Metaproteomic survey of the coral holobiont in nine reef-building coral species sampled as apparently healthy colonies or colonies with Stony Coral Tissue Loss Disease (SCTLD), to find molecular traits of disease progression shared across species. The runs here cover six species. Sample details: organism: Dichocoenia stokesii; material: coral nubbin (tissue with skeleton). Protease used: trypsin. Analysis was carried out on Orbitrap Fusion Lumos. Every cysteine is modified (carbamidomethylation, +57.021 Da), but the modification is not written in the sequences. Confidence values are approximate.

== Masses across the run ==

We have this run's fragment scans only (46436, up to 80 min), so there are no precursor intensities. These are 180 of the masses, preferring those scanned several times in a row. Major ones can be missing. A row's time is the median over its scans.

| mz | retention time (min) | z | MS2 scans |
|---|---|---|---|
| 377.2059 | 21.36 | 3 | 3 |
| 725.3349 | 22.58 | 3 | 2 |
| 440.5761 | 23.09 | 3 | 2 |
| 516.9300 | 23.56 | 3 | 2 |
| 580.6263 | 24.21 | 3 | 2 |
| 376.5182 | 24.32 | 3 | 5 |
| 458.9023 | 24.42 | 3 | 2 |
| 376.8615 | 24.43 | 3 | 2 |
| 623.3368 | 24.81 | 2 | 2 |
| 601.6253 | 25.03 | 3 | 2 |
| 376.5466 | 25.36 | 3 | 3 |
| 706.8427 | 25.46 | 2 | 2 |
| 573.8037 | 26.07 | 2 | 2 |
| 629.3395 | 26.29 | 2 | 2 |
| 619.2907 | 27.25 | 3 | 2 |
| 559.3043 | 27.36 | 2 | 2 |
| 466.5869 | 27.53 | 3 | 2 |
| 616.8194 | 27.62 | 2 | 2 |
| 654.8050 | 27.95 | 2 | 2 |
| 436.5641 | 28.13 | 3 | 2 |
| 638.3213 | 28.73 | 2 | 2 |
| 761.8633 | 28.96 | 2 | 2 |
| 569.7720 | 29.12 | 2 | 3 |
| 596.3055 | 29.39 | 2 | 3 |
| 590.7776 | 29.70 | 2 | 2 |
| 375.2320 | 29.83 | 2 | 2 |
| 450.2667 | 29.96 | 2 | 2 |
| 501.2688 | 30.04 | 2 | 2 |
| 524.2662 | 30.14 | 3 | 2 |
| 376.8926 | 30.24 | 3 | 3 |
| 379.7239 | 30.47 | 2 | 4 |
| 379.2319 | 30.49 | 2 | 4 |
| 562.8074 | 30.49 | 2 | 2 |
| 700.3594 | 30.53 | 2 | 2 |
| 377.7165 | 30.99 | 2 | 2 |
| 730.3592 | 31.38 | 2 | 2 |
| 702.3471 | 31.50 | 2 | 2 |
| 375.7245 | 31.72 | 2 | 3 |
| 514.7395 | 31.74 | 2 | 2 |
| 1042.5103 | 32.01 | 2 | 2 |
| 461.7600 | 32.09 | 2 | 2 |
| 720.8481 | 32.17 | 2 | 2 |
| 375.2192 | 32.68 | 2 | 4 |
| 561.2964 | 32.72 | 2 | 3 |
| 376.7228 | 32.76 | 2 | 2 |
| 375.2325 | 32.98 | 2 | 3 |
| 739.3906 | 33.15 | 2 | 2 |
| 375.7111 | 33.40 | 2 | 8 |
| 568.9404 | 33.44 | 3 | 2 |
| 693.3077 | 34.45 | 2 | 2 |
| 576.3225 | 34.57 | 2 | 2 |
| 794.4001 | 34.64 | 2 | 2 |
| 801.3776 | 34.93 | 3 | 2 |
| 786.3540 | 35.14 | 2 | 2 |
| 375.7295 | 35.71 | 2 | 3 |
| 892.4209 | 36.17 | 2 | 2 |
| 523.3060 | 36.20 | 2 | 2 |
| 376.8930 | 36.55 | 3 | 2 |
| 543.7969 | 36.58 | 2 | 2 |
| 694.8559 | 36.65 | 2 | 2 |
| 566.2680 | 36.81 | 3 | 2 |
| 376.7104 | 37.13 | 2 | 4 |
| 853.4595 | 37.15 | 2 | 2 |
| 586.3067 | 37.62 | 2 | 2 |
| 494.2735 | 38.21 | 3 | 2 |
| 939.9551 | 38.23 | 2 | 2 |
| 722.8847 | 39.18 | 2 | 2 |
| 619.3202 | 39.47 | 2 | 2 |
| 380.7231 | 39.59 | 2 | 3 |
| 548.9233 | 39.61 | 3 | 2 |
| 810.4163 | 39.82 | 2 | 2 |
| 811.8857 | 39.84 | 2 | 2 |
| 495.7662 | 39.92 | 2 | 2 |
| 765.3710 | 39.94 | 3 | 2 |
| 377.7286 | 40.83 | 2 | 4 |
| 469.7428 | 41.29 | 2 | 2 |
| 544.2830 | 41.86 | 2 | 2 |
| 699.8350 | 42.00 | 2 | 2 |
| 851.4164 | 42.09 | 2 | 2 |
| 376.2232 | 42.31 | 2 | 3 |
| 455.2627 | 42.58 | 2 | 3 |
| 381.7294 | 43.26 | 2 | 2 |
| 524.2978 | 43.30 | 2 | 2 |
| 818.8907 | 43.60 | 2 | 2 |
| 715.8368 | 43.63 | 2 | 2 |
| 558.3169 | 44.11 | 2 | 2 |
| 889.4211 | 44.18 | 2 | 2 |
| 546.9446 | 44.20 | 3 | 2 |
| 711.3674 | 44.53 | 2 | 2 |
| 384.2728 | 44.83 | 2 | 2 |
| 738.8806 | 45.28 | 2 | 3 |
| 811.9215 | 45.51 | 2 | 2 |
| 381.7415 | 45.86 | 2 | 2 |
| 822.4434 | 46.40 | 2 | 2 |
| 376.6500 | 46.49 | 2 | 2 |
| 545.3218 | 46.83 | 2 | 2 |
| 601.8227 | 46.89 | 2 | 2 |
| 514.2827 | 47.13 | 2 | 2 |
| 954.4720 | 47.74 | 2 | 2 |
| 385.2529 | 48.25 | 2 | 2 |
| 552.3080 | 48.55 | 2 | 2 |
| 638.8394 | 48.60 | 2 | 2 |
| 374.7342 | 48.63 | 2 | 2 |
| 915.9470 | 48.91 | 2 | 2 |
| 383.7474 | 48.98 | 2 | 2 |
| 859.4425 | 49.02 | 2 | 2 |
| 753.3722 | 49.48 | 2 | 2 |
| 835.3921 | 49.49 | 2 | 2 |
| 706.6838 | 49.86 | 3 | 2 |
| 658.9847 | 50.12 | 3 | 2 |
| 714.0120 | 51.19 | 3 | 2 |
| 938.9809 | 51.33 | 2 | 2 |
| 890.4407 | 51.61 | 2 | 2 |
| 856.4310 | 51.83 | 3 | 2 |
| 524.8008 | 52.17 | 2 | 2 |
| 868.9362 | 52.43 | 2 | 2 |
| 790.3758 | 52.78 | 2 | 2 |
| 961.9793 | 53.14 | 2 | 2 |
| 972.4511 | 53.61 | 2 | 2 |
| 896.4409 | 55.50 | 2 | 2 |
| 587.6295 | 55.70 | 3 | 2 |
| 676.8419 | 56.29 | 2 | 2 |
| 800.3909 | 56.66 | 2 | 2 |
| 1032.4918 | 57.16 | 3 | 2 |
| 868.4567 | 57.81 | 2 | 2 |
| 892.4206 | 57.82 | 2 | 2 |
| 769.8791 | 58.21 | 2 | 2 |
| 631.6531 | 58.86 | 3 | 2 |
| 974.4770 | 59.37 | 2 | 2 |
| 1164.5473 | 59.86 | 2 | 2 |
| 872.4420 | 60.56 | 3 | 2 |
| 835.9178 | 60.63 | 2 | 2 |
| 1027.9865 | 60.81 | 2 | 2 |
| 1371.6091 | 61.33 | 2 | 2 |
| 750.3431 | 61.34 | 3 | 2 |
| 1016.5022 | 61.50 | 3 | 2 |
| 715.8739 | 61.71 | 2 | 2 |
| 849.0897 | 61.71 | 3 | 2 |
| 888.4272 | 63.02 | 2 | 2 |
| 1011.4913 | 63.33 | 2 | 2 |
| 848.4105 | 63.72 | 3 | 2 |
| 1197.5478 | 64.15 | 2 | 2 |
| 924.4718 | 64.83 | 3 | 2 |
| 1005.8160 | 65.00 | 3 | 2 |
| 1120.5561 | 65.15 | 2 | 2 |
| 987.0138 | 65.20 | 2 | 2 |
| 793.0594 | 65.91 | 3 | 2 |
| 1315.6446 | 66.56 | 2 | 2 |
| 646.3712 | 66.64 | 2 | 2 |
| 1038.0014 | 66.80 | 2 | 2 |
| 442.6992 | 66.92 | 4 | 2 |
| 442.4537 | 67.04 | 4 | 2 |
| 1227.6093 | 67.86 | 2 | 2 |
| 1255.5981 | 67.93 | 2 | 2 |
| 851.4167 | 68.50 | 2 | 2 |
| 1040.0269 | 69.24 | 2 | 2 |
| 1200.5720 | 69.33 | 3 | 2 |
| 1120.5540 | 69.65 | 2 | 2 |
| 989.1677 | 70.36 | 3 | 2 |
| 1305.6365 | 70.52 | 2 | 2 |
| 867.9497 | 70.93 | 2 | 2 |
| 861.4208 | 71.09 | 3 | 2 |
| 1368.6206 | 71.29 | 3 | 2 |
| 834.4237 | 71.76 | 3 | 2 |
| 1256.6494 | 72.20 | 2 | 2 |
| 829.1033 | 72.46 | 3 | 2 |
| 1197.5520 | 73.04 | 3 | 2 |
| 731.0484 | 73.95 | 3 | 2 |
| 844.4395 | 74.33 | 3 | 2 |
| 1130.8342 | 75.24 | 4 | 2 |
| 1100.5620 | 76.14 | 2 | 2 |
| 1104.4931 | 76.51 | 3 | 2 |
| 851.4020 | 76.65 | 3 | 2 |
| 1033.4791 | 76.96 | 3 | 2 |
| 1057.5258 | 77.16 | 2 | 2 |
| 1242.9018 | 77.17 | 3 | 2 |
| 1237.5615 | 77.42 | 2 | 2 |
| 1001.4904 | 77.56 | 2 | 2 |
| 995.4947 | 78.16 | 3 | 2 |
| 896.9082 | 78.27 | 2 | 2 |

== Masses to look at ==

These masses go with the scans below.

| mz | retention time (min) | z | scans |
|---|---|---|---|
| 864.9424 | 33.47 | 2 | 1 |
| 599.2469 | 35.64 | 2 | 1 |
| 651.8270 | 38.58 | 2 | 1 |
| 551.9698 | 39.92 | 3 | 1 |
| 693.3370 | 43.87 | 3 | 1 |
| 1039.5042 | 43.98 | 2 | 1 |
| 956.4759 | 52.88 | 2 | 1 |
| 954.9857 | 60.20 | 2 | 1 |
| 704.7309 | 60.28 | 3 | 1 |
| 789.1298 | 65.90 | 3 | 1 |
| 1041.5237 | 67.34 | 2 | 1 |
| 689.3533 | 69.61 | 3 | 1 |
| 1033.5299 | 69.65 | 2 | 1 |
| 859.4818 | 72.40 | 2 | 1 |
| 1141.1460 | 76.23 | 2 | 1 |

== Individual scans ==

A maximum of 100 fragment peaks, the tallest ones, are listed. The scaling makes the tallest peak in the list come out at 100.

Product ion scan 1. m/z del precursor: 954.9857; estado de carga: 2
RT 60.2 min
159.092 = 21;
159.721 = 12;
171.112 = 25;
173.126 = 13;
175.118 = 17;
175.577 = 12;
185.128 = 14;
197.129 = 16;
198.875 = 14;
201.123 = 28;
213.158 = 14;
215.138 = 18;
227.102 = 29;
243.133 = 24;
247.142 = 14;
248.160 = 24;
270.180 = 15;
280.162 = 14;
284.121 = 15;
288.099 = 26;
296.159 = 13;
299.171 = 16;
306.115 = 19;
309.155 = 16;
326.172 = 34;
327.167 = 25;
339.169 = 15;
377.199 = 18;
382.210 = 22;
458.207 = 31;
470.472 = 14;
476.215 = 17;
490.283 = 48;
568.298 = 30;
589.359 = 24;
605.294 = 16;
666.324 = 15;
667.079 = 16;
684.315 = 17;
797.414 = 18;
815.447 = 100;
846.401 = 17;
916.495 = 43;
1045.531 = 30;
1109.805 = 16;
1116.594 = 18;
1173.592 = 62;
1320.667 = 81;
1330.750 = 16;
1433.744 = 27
Marked peaks: 248.160 y2+ +TK, 377.199 y3+ +E, 490.283 y4+ +L, 589.359 y5+ +V, 815.447 y7+ +PE, 916.495 y8+ +T, 1045.531 y9+ +E, 1173.592 y11+ +GA, 1320.667 y12+ +F, 1433.744 y13+ +I, 171.112 b2+ +GL, 476.215 b5+ +SSM, 327.167 b4-H2O+, 458.207 b5-H2O+, 173.126 int. LS-CO, 201.123 int. LS, 213.158 int. VL, 215.138 int. LE-CO, 227.102 int. PE, 243.133 int. LE, 326.172 int. PEV, 568.298 int. PEVLE
Plausible peptides:
  GLSSMIFGAETPEVLETK [very high, 99%]

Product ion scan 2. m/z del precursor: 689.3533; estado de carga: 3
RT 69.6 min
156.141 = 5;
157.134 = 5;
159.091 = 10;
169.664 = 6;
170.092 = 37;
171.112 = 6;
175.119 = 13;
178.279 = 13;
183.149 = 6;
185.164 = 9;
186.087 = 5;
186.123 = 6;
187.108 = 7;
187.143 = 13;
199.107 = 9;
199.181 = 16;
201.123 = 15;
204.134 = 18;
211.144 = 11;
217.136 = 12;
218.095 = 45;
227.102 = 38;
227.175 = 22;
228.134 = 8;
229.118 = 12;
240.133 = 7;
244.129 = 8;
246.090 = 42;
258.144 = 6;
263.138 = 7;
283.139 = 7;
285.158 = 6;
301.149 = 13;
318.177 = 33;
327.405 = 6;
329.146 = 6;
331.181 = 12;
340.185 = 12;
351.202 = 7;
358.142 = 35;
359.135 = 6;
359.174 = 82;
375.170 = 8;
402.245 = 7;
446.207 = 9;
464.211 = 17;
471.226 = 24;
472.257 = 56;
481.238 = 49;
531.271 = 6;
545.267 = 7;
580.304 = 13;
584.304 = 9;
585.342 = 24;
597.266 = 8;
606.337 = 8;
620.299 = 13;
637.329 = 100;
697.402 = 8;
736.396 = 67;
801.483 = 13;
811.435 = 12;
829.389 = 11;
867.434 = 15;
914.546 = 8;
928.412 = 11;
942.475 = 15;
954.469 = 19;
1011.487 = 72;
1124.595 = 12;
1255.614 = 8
Marked peaks: 204.134 y2+ +GK, 318.177 y3+ +N, 481.238 y4+ +Y, 580.304 y5+ +V, 637.329 y6+ +G, 736.396 y7+ +V, 867.434 y8+ +M, 954.469 y9+ +S, 1011.487 y10+ +G, 1255.614 y12+ +MI, 246.090 b2+ +NM, 359.174 b3+ +I, 472.257 b4+ +I, 585.342 b5+ +L, 811.435 b7+ +PE, 942.475 b8+ +M, 186.123 y2-H2O+, 187.108 y2-NH3+, 301.149 y3-NH3+, 464.211 y4-NH3+, 620.299 y6-NH3+, 218.095 a2+, 331.181 a3+, 171.112 int. IG, 183.149 int. LP-CO, 199.107 int. PE-CO, 199.181 int. II-CO, 211.144 int. LP, 227.102 int. PE, 227.175 int. II, 240.133 int. IGS-H2O, 258.144 int. IGS, 263.138 int. VY, 340.185 int. LPE, 358.142 int. PEM, 375.170 int. GSMV, 471.226 int. LPEM
Plausible peptides:
  NMIILPEMIGSMVGVYNGK [very high, 99%]

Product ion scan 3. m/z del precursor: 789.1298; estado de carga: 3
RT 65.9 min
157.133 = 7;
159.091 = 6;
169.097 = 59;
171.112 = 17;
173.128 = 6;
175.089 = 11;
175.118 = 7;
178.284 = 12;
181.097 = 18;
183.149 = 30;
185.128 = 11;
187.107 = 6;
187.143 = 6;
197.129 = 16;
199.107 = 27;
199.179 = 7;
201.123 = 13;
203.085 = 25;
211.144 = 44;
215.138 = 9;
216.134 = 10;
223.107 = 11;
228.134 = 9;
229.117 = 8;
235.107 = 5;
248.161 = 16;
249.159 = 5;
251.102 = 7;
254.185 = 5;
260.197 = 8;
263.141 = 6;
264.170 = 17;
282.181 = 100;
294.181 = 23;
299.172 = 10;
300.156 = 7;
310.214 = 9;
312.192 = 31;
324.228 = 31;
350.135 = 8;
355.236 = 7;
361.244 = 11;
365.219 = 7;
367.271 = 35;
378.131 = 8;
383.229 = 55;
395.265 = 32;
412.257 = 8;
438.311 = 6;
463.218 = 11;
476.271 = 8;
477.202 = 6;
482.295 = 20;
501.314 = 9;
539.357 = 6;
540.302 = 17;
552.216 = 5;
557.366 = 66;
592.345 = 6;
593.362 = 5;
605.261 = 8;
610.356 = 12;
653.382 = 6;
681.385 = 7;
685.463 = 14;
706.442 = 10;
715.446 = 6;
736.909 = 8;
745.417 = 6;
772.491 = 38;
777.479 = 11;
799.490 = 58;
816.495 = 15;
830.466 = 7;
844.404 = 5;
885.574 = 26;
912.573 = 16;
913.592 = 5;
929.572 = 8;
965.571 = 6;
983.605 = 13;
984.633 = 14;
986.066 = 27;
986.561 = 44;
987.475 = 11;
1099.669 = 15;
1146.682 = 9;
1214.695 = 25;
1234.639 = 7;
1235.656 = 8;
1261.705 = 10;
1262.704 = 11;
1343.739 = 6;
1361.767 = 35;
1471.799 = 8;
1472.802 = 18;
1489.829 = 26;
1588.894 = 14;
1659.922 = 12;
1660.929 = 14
Marked peaks: 248.161 y2+ +TK, 361.244 y3+ +L, 557.366 y5+ +PV, 685.463 y6+ +K, 772.491 y7+ +S, 885.574 y8+ +I, 984.633 y9+ +V, 1099.669 y10+ +D, 1214.695 y11+ +D, 1361.767 y12+ +F, 681.385 y12++, 1489.829 y13+ +Q, 745.417 y13++, 1588.894 y14+ +V, 1659.922 y15+ +A, 830.466 y15++, 986.066 y18++ +PTI, 169.097 b2+ +AP, 282.181 b3+ +L, 395.265 b4+ +L, 593.362 b6+ +PT, 706.442 b7+ +I, 777.479 b8+ +A, 539.357 y5-H2O+, 1343.739 y12-H2O+, 1471.799 y13-H2O+, 1472.802 y13-NH3+, 736.909 y13-NH3++, 264.170 b3-H2O+, 254.185 a3+, 367.271 a4+, 157.133 int. IA-CO, 171.112 int. AV, 173.128 int. IS-CO, 181.097 int. PT-H2O, 183.149 int. PL-CO, 185.128 int. IA, 187.143 int. TI-CO, 197.129 int. PV, 199.107 int. PT, 201.123 int. IS, 211.144 int. PL, 215.138 int. TI, 216.134 int. SK, 228.134 int. VQ, 294.181 int. LPT-H2O, 299.172 int. AVQ, 310.214 int. PVL, 312.192 int. LPT, 324.228 int. PLL, 378.131 int. FDD, 383.229 int. PTIA, 412.257 int. IAVQ, 482.295 int. PTIAV, 610.356 int. PTIAVQ, 986.561 y18++ M+1, 1660.929 y15+ M+1
Plausible peptides:
  APLLPTIAVQFDDVISKPVLTK [very high, 99%]

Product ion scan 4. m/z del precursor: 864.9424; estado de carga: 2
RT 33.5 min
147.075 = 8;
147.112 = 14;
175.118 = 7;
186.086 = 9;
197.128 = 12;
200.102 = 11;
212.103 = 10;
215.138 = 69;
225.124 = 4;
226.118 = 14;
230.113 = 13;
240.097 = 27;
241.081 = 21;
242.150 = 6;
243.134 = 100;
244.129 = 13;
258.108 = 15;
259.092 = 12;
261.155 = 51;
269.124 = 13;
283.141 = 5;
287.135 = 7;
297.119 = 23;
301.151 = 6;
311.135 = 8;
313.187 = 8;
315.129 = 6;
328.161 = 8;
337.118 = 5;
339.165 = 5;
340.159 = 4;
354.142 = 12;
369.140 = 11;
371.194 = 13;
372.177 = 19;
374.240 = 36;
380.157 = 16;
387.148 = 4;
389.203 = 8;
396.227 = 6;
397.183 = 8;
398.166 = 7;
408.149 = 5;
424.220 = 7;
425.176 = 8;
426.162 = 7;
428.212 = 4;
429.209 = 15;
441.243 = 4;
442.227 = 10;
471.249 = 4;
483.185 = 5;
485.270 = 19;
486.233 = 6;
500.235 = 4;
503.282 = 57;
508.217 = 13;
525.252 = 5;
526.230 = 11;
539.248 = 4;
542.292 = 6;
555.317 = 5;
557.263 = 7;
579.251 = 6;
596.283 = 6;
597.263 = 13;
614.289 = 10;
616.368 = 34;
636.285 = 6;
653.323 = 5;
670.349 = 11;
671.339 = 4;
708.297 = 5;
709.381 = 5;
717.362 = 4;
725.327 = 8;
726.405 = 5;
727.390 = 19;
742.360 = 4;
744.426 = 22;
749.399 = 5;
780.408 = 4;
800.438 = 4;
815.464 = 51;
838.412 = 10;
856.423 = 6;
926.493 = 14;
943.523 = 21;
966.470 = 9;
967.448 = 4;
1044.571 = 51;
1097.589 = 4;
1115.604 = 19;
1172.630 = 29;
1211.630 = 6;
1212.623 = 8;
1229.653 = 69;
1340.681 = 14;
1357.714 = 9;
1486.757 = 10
Marked peaks: 147.112 y1+ +K, 261.155 y2+ +N, 374.240 y3+ +L, 503.282 y4+ +E, 616.368 y5+ +I, 744.426 y6+ +Q, 815.464 y7+ +A, 943.523 y8+ +Q, 1044.571 y9+ +T, 1115.604 y10+ +A, 1172.630 y11+ +G, 1229.653 y12+ +G, 1357.714 y13+ +Q, 1486.757 y14+ +E, 243.134 b2+ +LE, 372.177 b3+ +E, 500.235 b4+ +Q, 557.263 b5+ +G, 244.129 y2-NH3+, 485.270 y4-H2O+, 727.390 y6-NH3+, 926.493 y8-NH3+, 1097.589 y10-H2O+, 1211.630 y12-H2O+, 1212.623 y12-NH3+, 1340.681 y13-NH3+, 670.349 y13-H2O++, 225.124 b2-H2O+, 539.248 b5-H2O+, 967.448 b10-H2O+, 215.138 a2+, 856.423 prec-NH3++, 186.086 int. QG, 200.102 int. QA, 212.103 int. TQ-H2O, 230.113 int. TQ, 240.097 int. EQ-H2O, 241.081 int. EE-H2O, 242.150 int. QI, 258.108 int. EQ, 259.092 int. EE, 283.141 int. ATQ-H2O, 287.135 int. GGAT, 297.119 int. EQG-H2O, 301.151 int. ATQ, 313.187 int. AQI, 315.129 int. EQG, 328.161 int. QAQ, 371.194 int. QIE, 429.209 int. TQAQ, 441.243 int. QAQI
Plausible peptides:
  LEEQGGATQAQIELNK [very high, 99%]

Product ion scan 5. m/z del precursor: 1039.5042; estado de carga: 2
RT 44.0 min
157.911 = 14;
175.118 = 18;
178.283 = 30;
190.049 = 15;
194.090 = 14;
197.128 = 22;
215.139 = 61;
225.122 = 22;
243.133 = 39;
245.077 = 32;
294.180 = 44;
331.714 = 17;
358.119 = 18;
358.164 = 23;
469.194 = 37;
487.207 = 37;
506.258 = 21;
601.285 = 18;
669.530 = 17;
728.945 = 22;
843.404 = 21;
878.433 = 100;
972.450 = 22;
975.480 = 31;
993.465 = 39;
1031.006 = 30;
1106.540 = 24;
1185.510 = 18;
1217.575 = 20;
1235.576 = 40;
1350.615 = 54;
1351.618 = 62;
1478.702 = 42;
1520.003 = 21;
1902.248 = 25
Marked peaks: 294.180 y2+ +FK, 506.258 y4+ +PD, 878.433 y7+ +SRE, 993.465 y8+ +D, 1106.540 y9+ +I, 1235.576 y10+ +E, 1350.615 y11+ +D, 1478.702 y12+ +K, 243.133 b2+ +EL, 487.207 b4+ +ED, 843.404 b7+ +LKD, 972.450 b8+ +E, 1217.575 y10-H2O+, 225.122 b2-H2O+, 469.194 b4-H2O+, 215.139 a2+, 245.077 int. ED, 1351.618 y11+ M+1
Plausible peptides:
  ELEDLKDEIDSREPDFK [very high, 99%]

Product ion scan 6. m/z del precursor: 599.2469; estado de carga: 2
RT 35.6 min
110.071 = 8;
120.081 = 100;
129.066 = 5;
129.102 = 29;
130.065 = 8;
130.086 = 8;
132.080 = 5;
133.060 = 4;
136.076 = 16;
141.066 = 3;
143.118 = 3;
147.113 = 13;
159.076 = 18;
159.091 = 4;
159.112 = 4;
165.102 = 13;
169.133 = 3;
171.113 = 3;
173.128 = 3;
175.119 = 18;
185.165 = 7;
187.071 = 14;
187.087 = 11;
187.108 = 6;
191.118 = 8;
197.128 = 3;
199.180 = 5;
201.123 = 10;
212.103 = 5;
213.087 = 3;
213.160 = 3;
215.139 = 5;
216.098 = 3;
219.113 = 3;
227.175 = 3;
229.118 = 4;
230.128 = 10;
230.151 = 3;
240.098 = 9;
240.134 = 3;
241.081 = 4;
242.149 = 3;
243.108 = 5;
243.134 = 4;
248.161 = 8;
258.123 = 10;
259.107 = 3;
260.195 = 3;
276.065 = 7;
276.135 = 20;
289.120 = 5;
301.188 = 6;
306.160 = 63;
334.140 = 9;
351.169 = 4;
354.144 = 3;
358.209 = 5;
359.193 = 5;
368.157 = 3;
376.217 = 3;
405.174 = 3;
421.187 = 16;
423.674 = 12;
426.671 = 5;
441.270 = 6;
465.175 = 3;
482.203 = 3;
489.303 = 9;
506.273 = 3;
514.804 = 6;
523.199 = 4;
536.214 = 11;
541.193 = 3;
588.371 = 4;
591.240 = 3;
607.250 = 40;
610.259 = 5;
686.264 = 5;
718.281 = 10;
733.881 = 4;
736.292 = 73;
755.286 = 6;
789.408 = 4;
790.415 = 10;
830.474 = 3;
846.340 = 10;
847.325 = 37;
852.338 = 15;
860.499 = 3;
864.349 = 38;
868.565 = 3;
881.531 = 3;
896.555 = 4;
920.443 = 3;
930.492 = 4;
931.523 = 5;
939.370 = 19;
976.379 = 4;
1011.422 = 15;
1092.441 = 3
Marked peaks: 175.119 y1+ +R, 306.160 y2+ +M, 421.187 y3+ +D, 536.214 y4+ +D, 607.250 y5+ +A, 736.292 y6+ +E, 864.349 y7+ +Q, 1011.422 y8+ +F, 187.071 b2+ +DA, 334.140 b3+ +F, 591.240 b5+ +QE, 718.281 y6-H2O+, 846.340 y7-H2O+, 847.325 y7-NH3+, 423.674 y7-H2O++, 159.076 a2+, 191.118 int. AF-CO, 219.113 int. AF, 276.135 int. FQ, 405.174 int. FQE, 120.081 imm F
Plausible peptides:
  DAFQEADDMR [very high, 99%]

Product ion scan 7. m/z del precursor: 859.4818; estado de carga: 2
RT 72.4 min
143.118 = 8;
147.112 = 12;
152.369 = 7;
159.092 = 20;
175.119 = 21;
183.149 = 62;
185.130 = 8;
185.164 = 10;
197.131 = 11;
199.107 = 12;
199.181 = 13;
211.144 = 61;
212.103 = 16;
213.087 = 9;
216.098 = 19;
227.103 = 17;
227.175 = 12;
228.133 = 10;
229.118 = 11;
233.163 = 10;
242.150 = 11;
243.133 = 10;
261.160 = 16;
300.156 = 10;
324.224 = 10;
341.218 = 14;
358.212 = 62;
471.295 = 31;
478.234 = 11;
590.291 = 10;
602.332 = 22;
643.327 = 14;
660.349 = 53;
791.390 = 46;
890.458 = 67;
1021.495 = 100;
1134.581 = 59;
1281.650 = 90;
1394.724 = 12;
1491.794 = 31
Marked peaks: 175.119 y1+ +R, 660.349 y6+, 791.390 y7+ +M, 890.458 y8+ +V, 1021.495 y9+ +M, 1134.581 y10+ +I, 1281.650 y11+ +F, 1394.724 y12+ +I, 1491.794 y13+ +P, 227.175 b2+ +IL, 324.224 b3+ +P, 643.327 y6-NH3+, 199.181 a2+, 183.149 int. LP-CO, 185.130 int. IA, 211.144 int. LP, 233.163 int. IF-CO, 261.160 int. IF, 358.212 int. PIF, 471.295 int. LPIF, 602.332 int. PIFIM
Plausible peptides:
  ILPIFIMVMPGM(+15.99)IAR [high, 85%]
  ILPIFIMVMPGMISR [very low, 5%]

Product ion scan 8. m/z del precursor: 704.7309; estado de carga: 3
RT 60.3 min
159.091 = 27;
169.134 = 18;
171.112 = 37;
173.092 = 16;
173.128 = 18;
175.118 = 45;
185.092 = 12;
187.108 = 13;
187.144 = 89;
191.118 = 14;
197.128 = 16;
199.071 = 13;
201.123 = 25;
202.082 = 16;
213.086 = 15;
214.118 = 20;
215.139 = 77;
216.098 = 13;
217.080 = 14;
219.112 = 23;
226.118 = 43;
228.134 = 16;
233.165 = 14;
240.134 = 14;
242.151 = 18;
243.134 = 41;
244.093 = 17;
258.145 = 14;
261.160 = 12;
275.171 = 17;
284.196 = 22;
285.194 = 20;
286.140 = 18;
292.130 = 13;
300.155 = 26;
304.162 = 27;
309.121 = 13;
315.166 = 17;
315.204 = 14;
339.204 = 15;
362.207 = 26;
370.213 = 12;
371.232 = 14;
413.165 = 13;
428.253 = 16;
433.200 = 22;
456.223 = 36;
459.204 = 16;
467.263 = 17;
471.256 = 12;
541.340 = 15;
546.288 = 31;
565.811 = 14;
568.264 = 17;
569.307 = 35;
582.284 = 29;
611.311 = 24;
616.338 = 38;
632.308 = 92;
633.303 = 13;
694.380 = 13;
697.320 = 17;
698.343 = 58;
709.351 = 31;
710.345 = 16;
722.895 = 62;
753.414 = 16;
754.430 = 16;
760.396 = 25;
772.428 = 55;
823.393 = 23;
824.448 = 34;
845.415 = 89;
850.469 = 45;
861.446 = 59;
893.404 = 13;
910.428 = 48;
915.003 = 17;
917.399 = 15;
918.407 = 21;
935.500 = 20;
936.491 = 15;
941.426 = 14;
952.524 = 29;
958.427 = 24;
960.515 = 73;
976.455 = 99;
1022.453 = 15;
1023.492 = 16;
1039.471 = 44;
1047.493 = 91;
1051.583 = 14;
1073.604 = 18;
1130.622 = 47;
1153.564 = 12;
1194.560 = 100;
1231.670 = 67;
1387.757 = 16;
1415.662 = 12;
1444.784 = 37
Marked peaks: 275.171 y3+ +GAK, 632.308 y6+ +PME, 760.396 y7+ +K, 861.446 y8+ +T, 960.515 y9+ +V, 1073.604 y10+ +I, 1130.622 y11+ +G, 565.811 y11++, 1231.670 y12+ +T, 616.338 y12++, 1387.757 y14+ +GV, 694.380 y14++, 1444.784 y15+ +G, 722.895 y15++, 915.003 y19++, 171.112 b2+ +GL, 284.196 b3+ +L, 201.123 y2-NH3+, 258.145 y3-NH3+, 214.118 int. GGV, 228.134 int. LGG, 286.140 int. LDG, 315.166 int. GGVT
Plausible peptides:
  GLLDGVLGGVTGIVTKPMEGAK [very high, 98%]

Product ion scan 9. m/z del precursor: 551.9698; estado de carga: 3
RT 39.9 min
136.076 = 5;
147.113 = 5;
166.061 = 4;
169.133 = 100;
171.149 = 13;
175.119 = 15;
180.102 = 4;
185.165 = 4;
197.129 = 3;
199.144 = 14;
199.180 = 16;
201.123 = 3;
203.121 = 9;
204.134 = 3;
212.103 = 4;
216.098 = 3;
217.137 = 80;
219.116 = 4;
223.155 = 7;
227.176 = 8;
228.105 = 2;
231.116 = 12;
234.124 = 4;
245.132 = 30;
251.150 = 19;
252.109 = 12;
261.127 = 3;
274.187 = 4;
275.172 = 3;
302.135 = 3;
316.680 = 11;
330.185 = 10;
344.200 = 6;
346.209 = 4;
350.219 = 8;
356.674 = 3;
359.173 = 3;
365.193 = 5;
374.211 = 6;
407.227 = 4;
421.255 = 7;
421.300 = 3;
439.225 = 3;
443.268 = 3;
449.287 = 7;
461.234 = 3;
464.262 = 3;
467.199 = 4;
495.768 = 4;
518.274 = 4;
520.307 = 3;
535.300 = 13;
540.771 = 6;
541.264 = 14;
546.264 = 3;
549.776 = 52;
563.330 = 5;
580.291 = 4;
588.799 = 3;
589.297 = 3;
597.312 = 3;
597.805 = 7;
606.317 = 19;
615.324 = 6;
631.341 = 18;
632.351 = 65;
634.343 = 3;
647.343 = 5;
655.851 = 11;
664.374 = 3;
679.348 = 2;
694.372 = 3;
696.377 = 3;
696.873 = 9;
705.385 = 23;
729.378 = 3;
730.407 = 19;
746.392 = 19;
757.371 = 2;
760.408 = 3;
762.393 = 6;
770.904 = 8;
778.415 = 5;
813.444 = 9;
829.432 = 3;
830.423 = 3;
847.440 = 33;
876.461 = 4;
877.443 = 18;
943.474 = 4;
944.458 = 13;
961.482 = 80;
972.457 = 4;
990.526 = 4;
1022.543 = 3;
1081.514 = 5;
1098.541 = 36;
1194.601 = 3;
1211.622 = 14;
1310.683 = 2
Marked peaks: 175.119 y1+ +R, 274.187 y2+ +V, 421.255 y3+ +F, 535.300 y4+ +N, 632.351 y5+ +P, 316.680 y5++, 746.392 y6+ +N, 847.440 y7+ +T, 961.482 y8+ +N, 1098.541 y9+ +H, 549.776 y9++, 1211.622 y10+ +L, 606.317 y10++, 1310.683 y11+ +V, 655.851 y11++, 705.385 y12++ +V, 770.904 y13++ +M, 245.132 b2+ +LM, 344.200 b3+ +V, 443.268 b4+ +V, 1022.543 b9+, 518.274 y4-NH3+, 615.324 y5-NH3+, 829.432 y7-H2O+, 943.474 y8-H2O+, 944.458 y8-NH3+, 1081.514 y9-NH3+, 540.771 y9-H2O++, 541.264 y9-NH3++, 1194.601 y10-NH3+, 597.312 y10-H2O++, 597.805 y10-NH3++, 647.343 y11-NH3++, 696.377 y12-H2O++, 696.873 y12-NH3++, 762.393 y13-NH3++, 217.137 a2+, 171.149 int. VV-CO, 199.144 int. VV, 203.121 int. MV-CO, 212.103 int. NP, 216.098 int. NT, 223.155 int. LH-CO, 231.116 int. MV, 251.150 int. LH, 252.109 int. HN, 330.185 int. MVV, 350.219 int. VLH, 359.173 int. PNF, 365.193 int. LHN, 449.287 int. VVLH, 464.262 int. VLHN, 467.199 int. HNTN
Plausible peptides:
  LMVVLHNTNPNFVR [very high, 99%]

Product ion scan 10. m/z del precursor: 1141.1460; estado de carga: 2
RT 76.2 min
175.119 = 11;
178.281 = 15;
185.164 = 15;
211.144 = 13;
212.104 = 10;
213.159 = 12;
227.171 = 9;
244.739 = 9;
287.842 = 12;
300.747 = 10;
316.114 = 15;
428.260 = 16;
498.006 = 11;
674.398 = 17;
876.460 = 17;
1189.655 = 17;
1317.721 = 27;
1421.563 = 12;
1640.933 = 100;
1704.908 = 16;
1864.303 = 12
Marked peaks: 175.119 y1+ +R, 428.260 y4+ +PGV, 674.398 y6+ +VF, 876.460 y8+ +SD, 1189.655 y11+ +SLL, 1317.721 y12+ +Q, 1640.933 y15+ +PLL, 213.159 b2+ +LV, 185.164 a2+, 211.144 int. IP, 316.114 int. AED
Plausible peptides:
  LVAEDIPLLQSLLSDVFPGVR [high, 90%]

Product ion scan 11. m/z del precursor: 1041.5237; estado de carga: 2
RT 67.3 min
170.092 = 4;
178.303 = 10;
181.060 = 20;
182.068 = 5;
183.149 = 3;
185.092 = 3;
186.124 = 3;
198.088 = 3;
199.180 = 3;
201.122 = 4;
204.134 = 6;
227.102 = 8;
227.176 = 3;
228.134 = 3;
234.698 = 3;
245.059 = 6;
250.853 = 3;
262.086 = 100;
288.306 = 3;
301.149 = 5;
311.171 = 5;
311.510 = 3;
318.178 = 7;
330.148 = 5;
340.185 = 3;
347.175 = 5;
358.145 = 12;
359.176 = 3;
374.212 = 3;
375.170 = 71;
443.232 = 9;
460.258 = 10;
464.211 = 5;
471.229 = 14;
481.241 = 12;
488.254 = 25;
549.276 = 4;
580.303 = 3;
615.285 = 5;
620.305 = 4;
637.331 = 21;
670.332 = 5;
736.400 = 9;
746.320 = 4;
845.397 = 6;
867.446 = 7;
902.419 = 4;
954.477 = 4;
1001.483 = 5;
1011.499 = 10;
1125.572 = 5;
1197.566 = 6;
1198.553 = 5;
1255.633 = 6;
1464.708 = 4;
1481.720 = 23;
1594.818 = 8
Relative to scan 2, the neutral mass is about 15.99 Da heavier. The peaks in common include that scan's y4+, y5+, y6+, y7+, y8+, y9+, y10+ and y12+. Moved by the same mass: that scan's b2+ to 262.086, b3+ to 375.170, b4+ to 488.254.
Marked peaks: 204.134 y2+ +GK, 318.178 y3+ +N, 481.241 y4+ +Y, 580.303 y5+ +V, 637.331 y6+ +G, 736.400 y7+ +V, 867.446 y8+ +M, 954.477 y9+ +S, 1011.499 y10+ +G, 1255.633 y12+ +MI, 1481.720 y14+ +PE, 1594.818 y15+ +L, 262.086 b2+ +NM(+15.99), 375.170 b3+ +I, 488.254 b4+ +I, 186.124 y2-H2O+, 301.149 y3-NH3+, 464.211 y4-NH3+, 620.305 y6-NH3+, 1464.708 y14-NH3+, 198.088 b2-CH4SO+, 245.059 b2-NH3+, 311.171 b3-CH4SO+, 358.145 b3-NH3+, 471.229 b4-NH3+, 347.175 a3+, 460.258 a4+, 199.180 int. II-CO, 227.102 int. PE, 227.176 int. II, 340.185 int. LPE, 374.212 int. M(+15.99)II, 615.285 int. PEMIGS
Plausible peptides:
  NM(+15.99)IILPEMIGSMVGVYNGK [very high, 99%]

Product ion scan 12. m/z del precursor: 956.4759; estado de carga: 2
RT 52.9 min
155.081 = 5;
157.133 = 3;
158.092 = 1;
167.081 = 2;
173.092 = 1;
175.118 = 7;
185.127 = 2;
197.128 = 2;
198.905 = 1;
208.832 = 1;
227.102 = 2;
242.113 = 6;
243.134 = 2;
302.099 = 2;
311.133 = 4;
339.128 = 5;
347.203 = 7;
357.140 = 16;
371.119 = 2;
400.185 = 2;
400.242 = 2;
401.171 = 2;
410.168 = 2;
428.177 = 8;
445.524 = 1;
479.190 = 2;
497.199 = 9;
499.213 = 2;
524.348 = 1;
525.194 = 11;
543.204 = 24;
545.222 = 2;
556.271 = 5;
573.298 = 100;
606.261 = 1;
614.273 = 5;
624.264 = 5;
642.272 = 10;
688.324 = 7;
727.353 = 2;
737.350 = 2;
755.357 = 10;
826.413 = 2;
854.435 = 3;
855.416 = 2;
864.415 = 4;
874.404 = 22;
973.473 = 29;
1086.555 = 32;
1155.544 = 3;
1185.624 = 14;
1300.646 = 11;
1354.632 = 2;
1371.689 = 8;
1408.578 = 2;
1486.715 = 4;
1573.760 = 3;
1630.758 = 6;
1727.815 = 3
Marked peaks: no ion series assigned
Plausible peptides: unassigned

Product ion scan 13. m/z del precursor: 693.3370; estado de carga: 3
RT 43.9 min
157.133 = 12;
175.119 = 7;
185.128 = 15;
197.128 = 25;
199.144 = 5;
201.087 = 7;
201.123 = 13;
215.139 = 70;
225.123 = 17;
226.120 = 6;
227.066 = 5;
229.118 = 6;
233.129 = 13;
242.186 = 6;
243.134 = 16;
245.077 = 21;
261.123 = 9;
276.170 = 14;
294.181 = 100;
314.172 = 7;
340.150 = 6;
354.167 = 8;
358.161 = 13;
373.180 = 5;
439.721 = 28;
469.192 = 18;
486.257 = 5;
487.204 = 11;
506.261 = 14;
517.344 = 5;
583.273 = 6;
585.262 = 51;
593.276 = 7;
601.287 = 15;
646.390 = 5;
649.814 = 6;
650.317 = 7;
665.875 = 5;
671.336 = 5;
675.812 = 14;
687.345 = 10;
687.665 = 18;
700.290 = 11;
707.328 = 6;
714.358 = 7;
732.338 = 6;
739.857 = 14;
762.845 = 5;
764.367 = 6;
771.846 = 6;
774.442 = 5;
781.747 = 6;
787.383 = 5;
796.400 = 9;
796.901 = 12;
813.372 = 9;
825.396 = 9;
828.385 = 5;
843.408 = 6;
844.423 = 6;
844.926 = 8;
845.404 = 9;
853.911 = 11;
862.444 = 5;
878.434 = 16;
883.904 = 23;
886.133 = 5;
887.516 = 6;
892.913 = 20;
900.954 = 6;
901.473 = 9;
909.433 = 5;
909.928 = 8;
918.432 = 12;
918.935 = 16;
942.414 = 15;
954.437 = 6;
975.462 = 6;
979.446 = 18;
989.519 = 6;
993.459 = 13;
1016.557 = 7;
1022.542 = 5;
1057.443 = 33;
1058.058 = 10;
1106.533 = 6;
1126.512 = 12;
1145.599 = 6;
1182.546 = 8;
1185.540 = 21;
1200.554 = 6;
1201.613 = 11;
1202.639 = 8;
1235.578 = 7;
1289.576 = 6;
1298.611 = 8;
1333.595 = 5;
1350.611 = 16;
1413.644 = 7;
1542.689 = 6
Same neutral mass as scan 5, at another charge and at about the same time. The peaks in common include that scan's b7+, y2+, y4+, y7+, y8+, y9+, y10+ and y11+.
Marked peaks: 294.181 y2+ +FK, 506.261 y4+ +PD, 878.434 y7+ +SRE, 439.721 y7++, 993.459 y8+ +D, 1106.533 y9+ +I, 1235.578 y10+ +E, 1350.611 y11+ +D, 675.812 y11++, 739.857 y12++ +K, 796.400 y13++ +L, 853.911 y14++ +D, 918.432 y15++ +E, 650.317 y16+++ +L, 243.134 b2+ +EL, 487.204 b4+ +ED, 843.408 b7+ +LKD, 1200.554 b10+ +EID, 892.913 b15++, 276.170 y2-H2O+, 975.462 y8-H2O+, 1333.595 y11-NH3+, 845.404 y14-NH3++, 909.433 y15-H2O++, 909.928 y15-NH3++, 225.123 b2-H2O+, 354.167 b3-H2O+, 469.192 b4-H2O+, 825.396 b7-H2O+, 954.437 b8-H2O+, 1182.546 b10-H2O+, 883.904 b15-H2O++, 215.139 a2+, 687.665 prec-NH3+++, 201.123 int. DL-CO, 227.066 int. ED-H2O, 229.118 int. DL, 242.186 int. LK, 245.077 int. ED, 340.150 int. LED-H2O, 358.161 int. LED, 373.180 int. SRE, 486.257 int. EDLK, 796.901 y13++ M+1, 918.935 y15++ M+1
Plausible peptides:
  ELEDLKDEIDSREPDFK [very high, 99%]

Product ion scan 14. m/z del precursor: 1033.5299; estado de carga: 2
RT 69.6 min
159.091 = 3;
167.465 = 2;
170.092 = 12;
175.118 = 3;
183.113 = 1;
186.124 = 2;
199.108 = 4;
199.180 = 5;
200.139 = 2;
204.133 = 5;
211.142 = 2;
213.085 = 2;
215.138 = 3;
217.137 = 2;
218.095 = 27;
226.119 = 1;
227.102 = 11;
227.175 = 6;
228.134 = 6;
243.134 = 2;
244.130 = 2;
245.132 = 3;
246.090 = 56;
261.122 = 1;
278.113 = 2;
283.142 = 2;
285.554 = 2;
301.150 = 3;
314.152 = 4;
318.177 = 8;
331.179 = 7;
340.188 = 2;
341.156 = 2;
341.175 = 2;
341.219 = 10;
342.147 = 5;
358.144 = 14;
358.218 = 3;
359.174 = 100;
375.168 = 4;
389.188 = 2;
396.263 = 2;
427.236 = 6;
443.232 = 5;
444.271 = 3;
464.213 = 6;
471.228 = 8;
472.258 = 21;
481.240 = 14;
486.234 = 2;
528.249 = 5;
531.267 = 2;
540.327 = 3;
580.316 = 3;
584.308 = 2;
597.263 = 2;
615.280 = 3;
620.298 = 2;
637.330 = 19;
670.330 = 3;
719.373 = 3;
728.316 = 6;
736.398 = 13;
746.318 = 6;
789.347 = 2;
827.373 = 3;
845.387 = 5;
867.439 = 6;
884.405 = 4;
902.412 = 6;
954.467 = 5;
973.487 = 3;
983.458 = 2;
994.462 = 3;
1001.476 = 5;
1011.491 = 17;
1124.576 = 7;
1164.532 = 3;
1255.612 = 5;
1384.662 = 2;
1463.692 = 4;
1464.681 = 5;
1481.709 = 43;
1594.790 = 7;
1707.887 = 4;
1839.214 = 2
The same neutral mass as scan 2, in a different charge state and at about the same time. Recurring here: that scan's y3+, y4+, y6+, y7+, y8+, y9+, y10+ and y12+.
Marked peaks: 204.133 y2+ +GK, 318.177 y3+ +N, 481.240 y4+ +Y, 637.330 y6+ +GV, 736.398 y7+ +V, 867.439 y8+ +M, 954.467 y9+ +S, 1011.491 y10+ +G, 1124.576 y11+ +I, 1255.612 y12+ +M, 1384.662 y13+ +E, 1481.709 y14+ +P, 1594.790 y15+ +L, 1707.887 y16+ +I, 246.090 b2+ +NM, 359.174 b3+ +I, 472.258 b4+ +I, 186.124 y2-H2O+, 301.150 y3-NH3+, 464.213 y4-NH3+, 620.298 y6-NH3+, 719.373 y7-NH3+, 994.462 y10-NH3+, 1463.692 y14-H2O+, 1464.681 y14-NH3+, 342.147 b3-NH3+, 218.095 a2+, 331.179 a3+, 199.108 int. PE-CO, 199.180 int. II-CO, 211.142 int. LP, 217.137 int. MI-CO, 227.102 int. PE, 227.175 int. II, 245.132 int. MI, 278.113 int. YN, 340.188 int. LPE, 358.144 int. PEM, 358.218 int. MII, 375.168 int. GSMV, 389.188 int. MIGS, 471.228 int. LPEM, 528.249 int. PEMIG, 615.280 int. PEMIGS
Plausible peptides:
  NMIILPEMIGSMVGVYNGK [very high, 99%]

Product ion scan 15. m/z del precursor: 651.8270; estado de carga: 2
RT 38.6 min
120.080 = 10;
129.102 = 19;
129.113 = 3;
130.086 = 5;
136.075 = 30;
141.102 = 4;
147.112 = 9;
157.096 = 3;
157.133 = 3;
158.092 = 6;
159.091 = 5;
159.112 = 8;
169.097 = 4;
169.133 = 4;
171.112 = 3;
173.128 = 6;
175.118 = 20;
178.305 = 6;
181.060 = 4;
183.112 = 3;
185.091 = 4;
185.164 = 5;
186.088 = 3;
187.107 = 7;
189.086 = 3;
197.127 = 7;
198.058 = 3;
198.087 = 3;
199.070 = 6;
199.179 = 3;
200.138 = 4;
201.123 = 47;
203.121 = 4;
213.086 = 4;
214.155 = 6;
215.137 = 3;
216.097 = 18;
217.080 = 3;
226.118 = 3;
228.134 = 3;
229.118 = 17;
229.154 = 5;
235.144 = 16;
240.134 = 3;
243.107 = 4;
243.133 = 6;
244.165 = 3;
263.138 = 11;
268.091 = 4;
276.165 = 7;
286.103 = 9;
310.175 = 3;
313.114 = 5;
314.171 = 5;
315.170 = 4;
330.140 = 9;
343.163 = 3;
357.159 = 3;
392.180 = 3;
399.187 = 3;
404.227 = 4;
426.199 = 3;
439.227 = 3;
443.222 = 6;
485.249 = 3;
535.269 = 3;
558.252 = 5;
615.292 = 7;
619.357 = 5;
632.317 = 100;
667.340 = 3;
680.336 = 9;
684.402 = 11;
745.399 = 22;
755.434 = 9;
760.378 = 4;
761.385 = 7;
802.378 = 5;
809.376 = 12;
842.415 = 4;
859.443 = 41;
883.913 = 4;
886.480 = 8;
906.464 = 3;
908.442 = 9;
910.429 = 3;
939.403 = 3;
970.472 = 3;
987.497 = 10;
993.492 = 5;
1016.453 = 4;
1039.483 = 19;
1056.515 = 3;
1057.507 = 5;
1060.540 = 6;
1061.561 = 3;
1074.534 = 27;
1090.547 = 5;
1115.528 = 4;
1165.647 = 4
Marked peaks: 175.118 y1+ +R, 276.165 y2+ +T, 404.227 y3+ +Q, 535.269 y4+ +M, 632.317 y5+ +P, 745.399 y6+ +L, 859.443 y7+ +N, 987.497 y8+ +Q, 1074.534 y9+ +S, 229.118 b2+ +DI, 558.252 b5+ +SQN, 158.092 y1-NH3+, 615.292 y5-NH3+, 842.415 y7-NH3+, 970.472 y8-NH3+, 485.249 y8-H2O++, 1056.515 y9-H2O+, 1057.507 y9-NH3+, 426.199 b4-H2O+, 201.123 a2+, 198.087 int. SQ-H2O, 200.138 int. NL-CO, 216.097 int. SQ, 228.134 int. NL, 243.107 int. QN, 330.140 int. SQN, 357.159 int. PMQ, 443.222 int. ISQN, 129.113 imm R
Plausible peptides:
  DISQNLPMQTR [very high, 99%]

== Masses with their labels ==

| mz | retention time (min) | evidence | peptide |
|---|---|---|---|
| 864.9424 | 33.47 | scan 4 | LEEQGGATQAQIELNK |
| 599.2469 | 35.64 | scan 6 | DAFQEADDMR |
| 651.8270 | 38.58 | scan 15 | DISQNLPMQTR |
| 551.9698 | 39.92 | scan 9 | LMVVLHNTNPNFVR |
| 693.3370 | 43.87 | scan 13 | ELEDLKDEIDSREPDFK |
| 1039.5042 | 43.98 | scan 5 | ELEDLKDEIDSREPDFK |
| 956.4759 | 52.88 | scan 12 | not assigned |
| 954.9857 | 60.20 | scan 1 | GLSSMIFGAETPEVLETK |
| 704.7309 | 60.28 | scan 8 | GLLDGVLGGVTGIVTKPMEGAK |
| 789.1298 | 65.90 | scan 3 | APLLPTIAVQFDDVISKPVLTK |
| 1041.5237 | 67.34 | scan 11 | NM(+15.99)IILPEMIGSMVGVYNGK |
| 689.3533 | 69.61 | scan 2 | NMIILPEMIGSMVGVYNGK |
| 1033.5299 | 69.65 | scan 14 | NMIILPEMIGSMVGVYNGK |
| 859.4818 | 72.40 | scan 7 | ILPIFIMVMPGM(+15.99)IAR |
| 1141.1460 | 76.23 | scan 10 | LVAEDIPLLQSLLSDVFPGVR |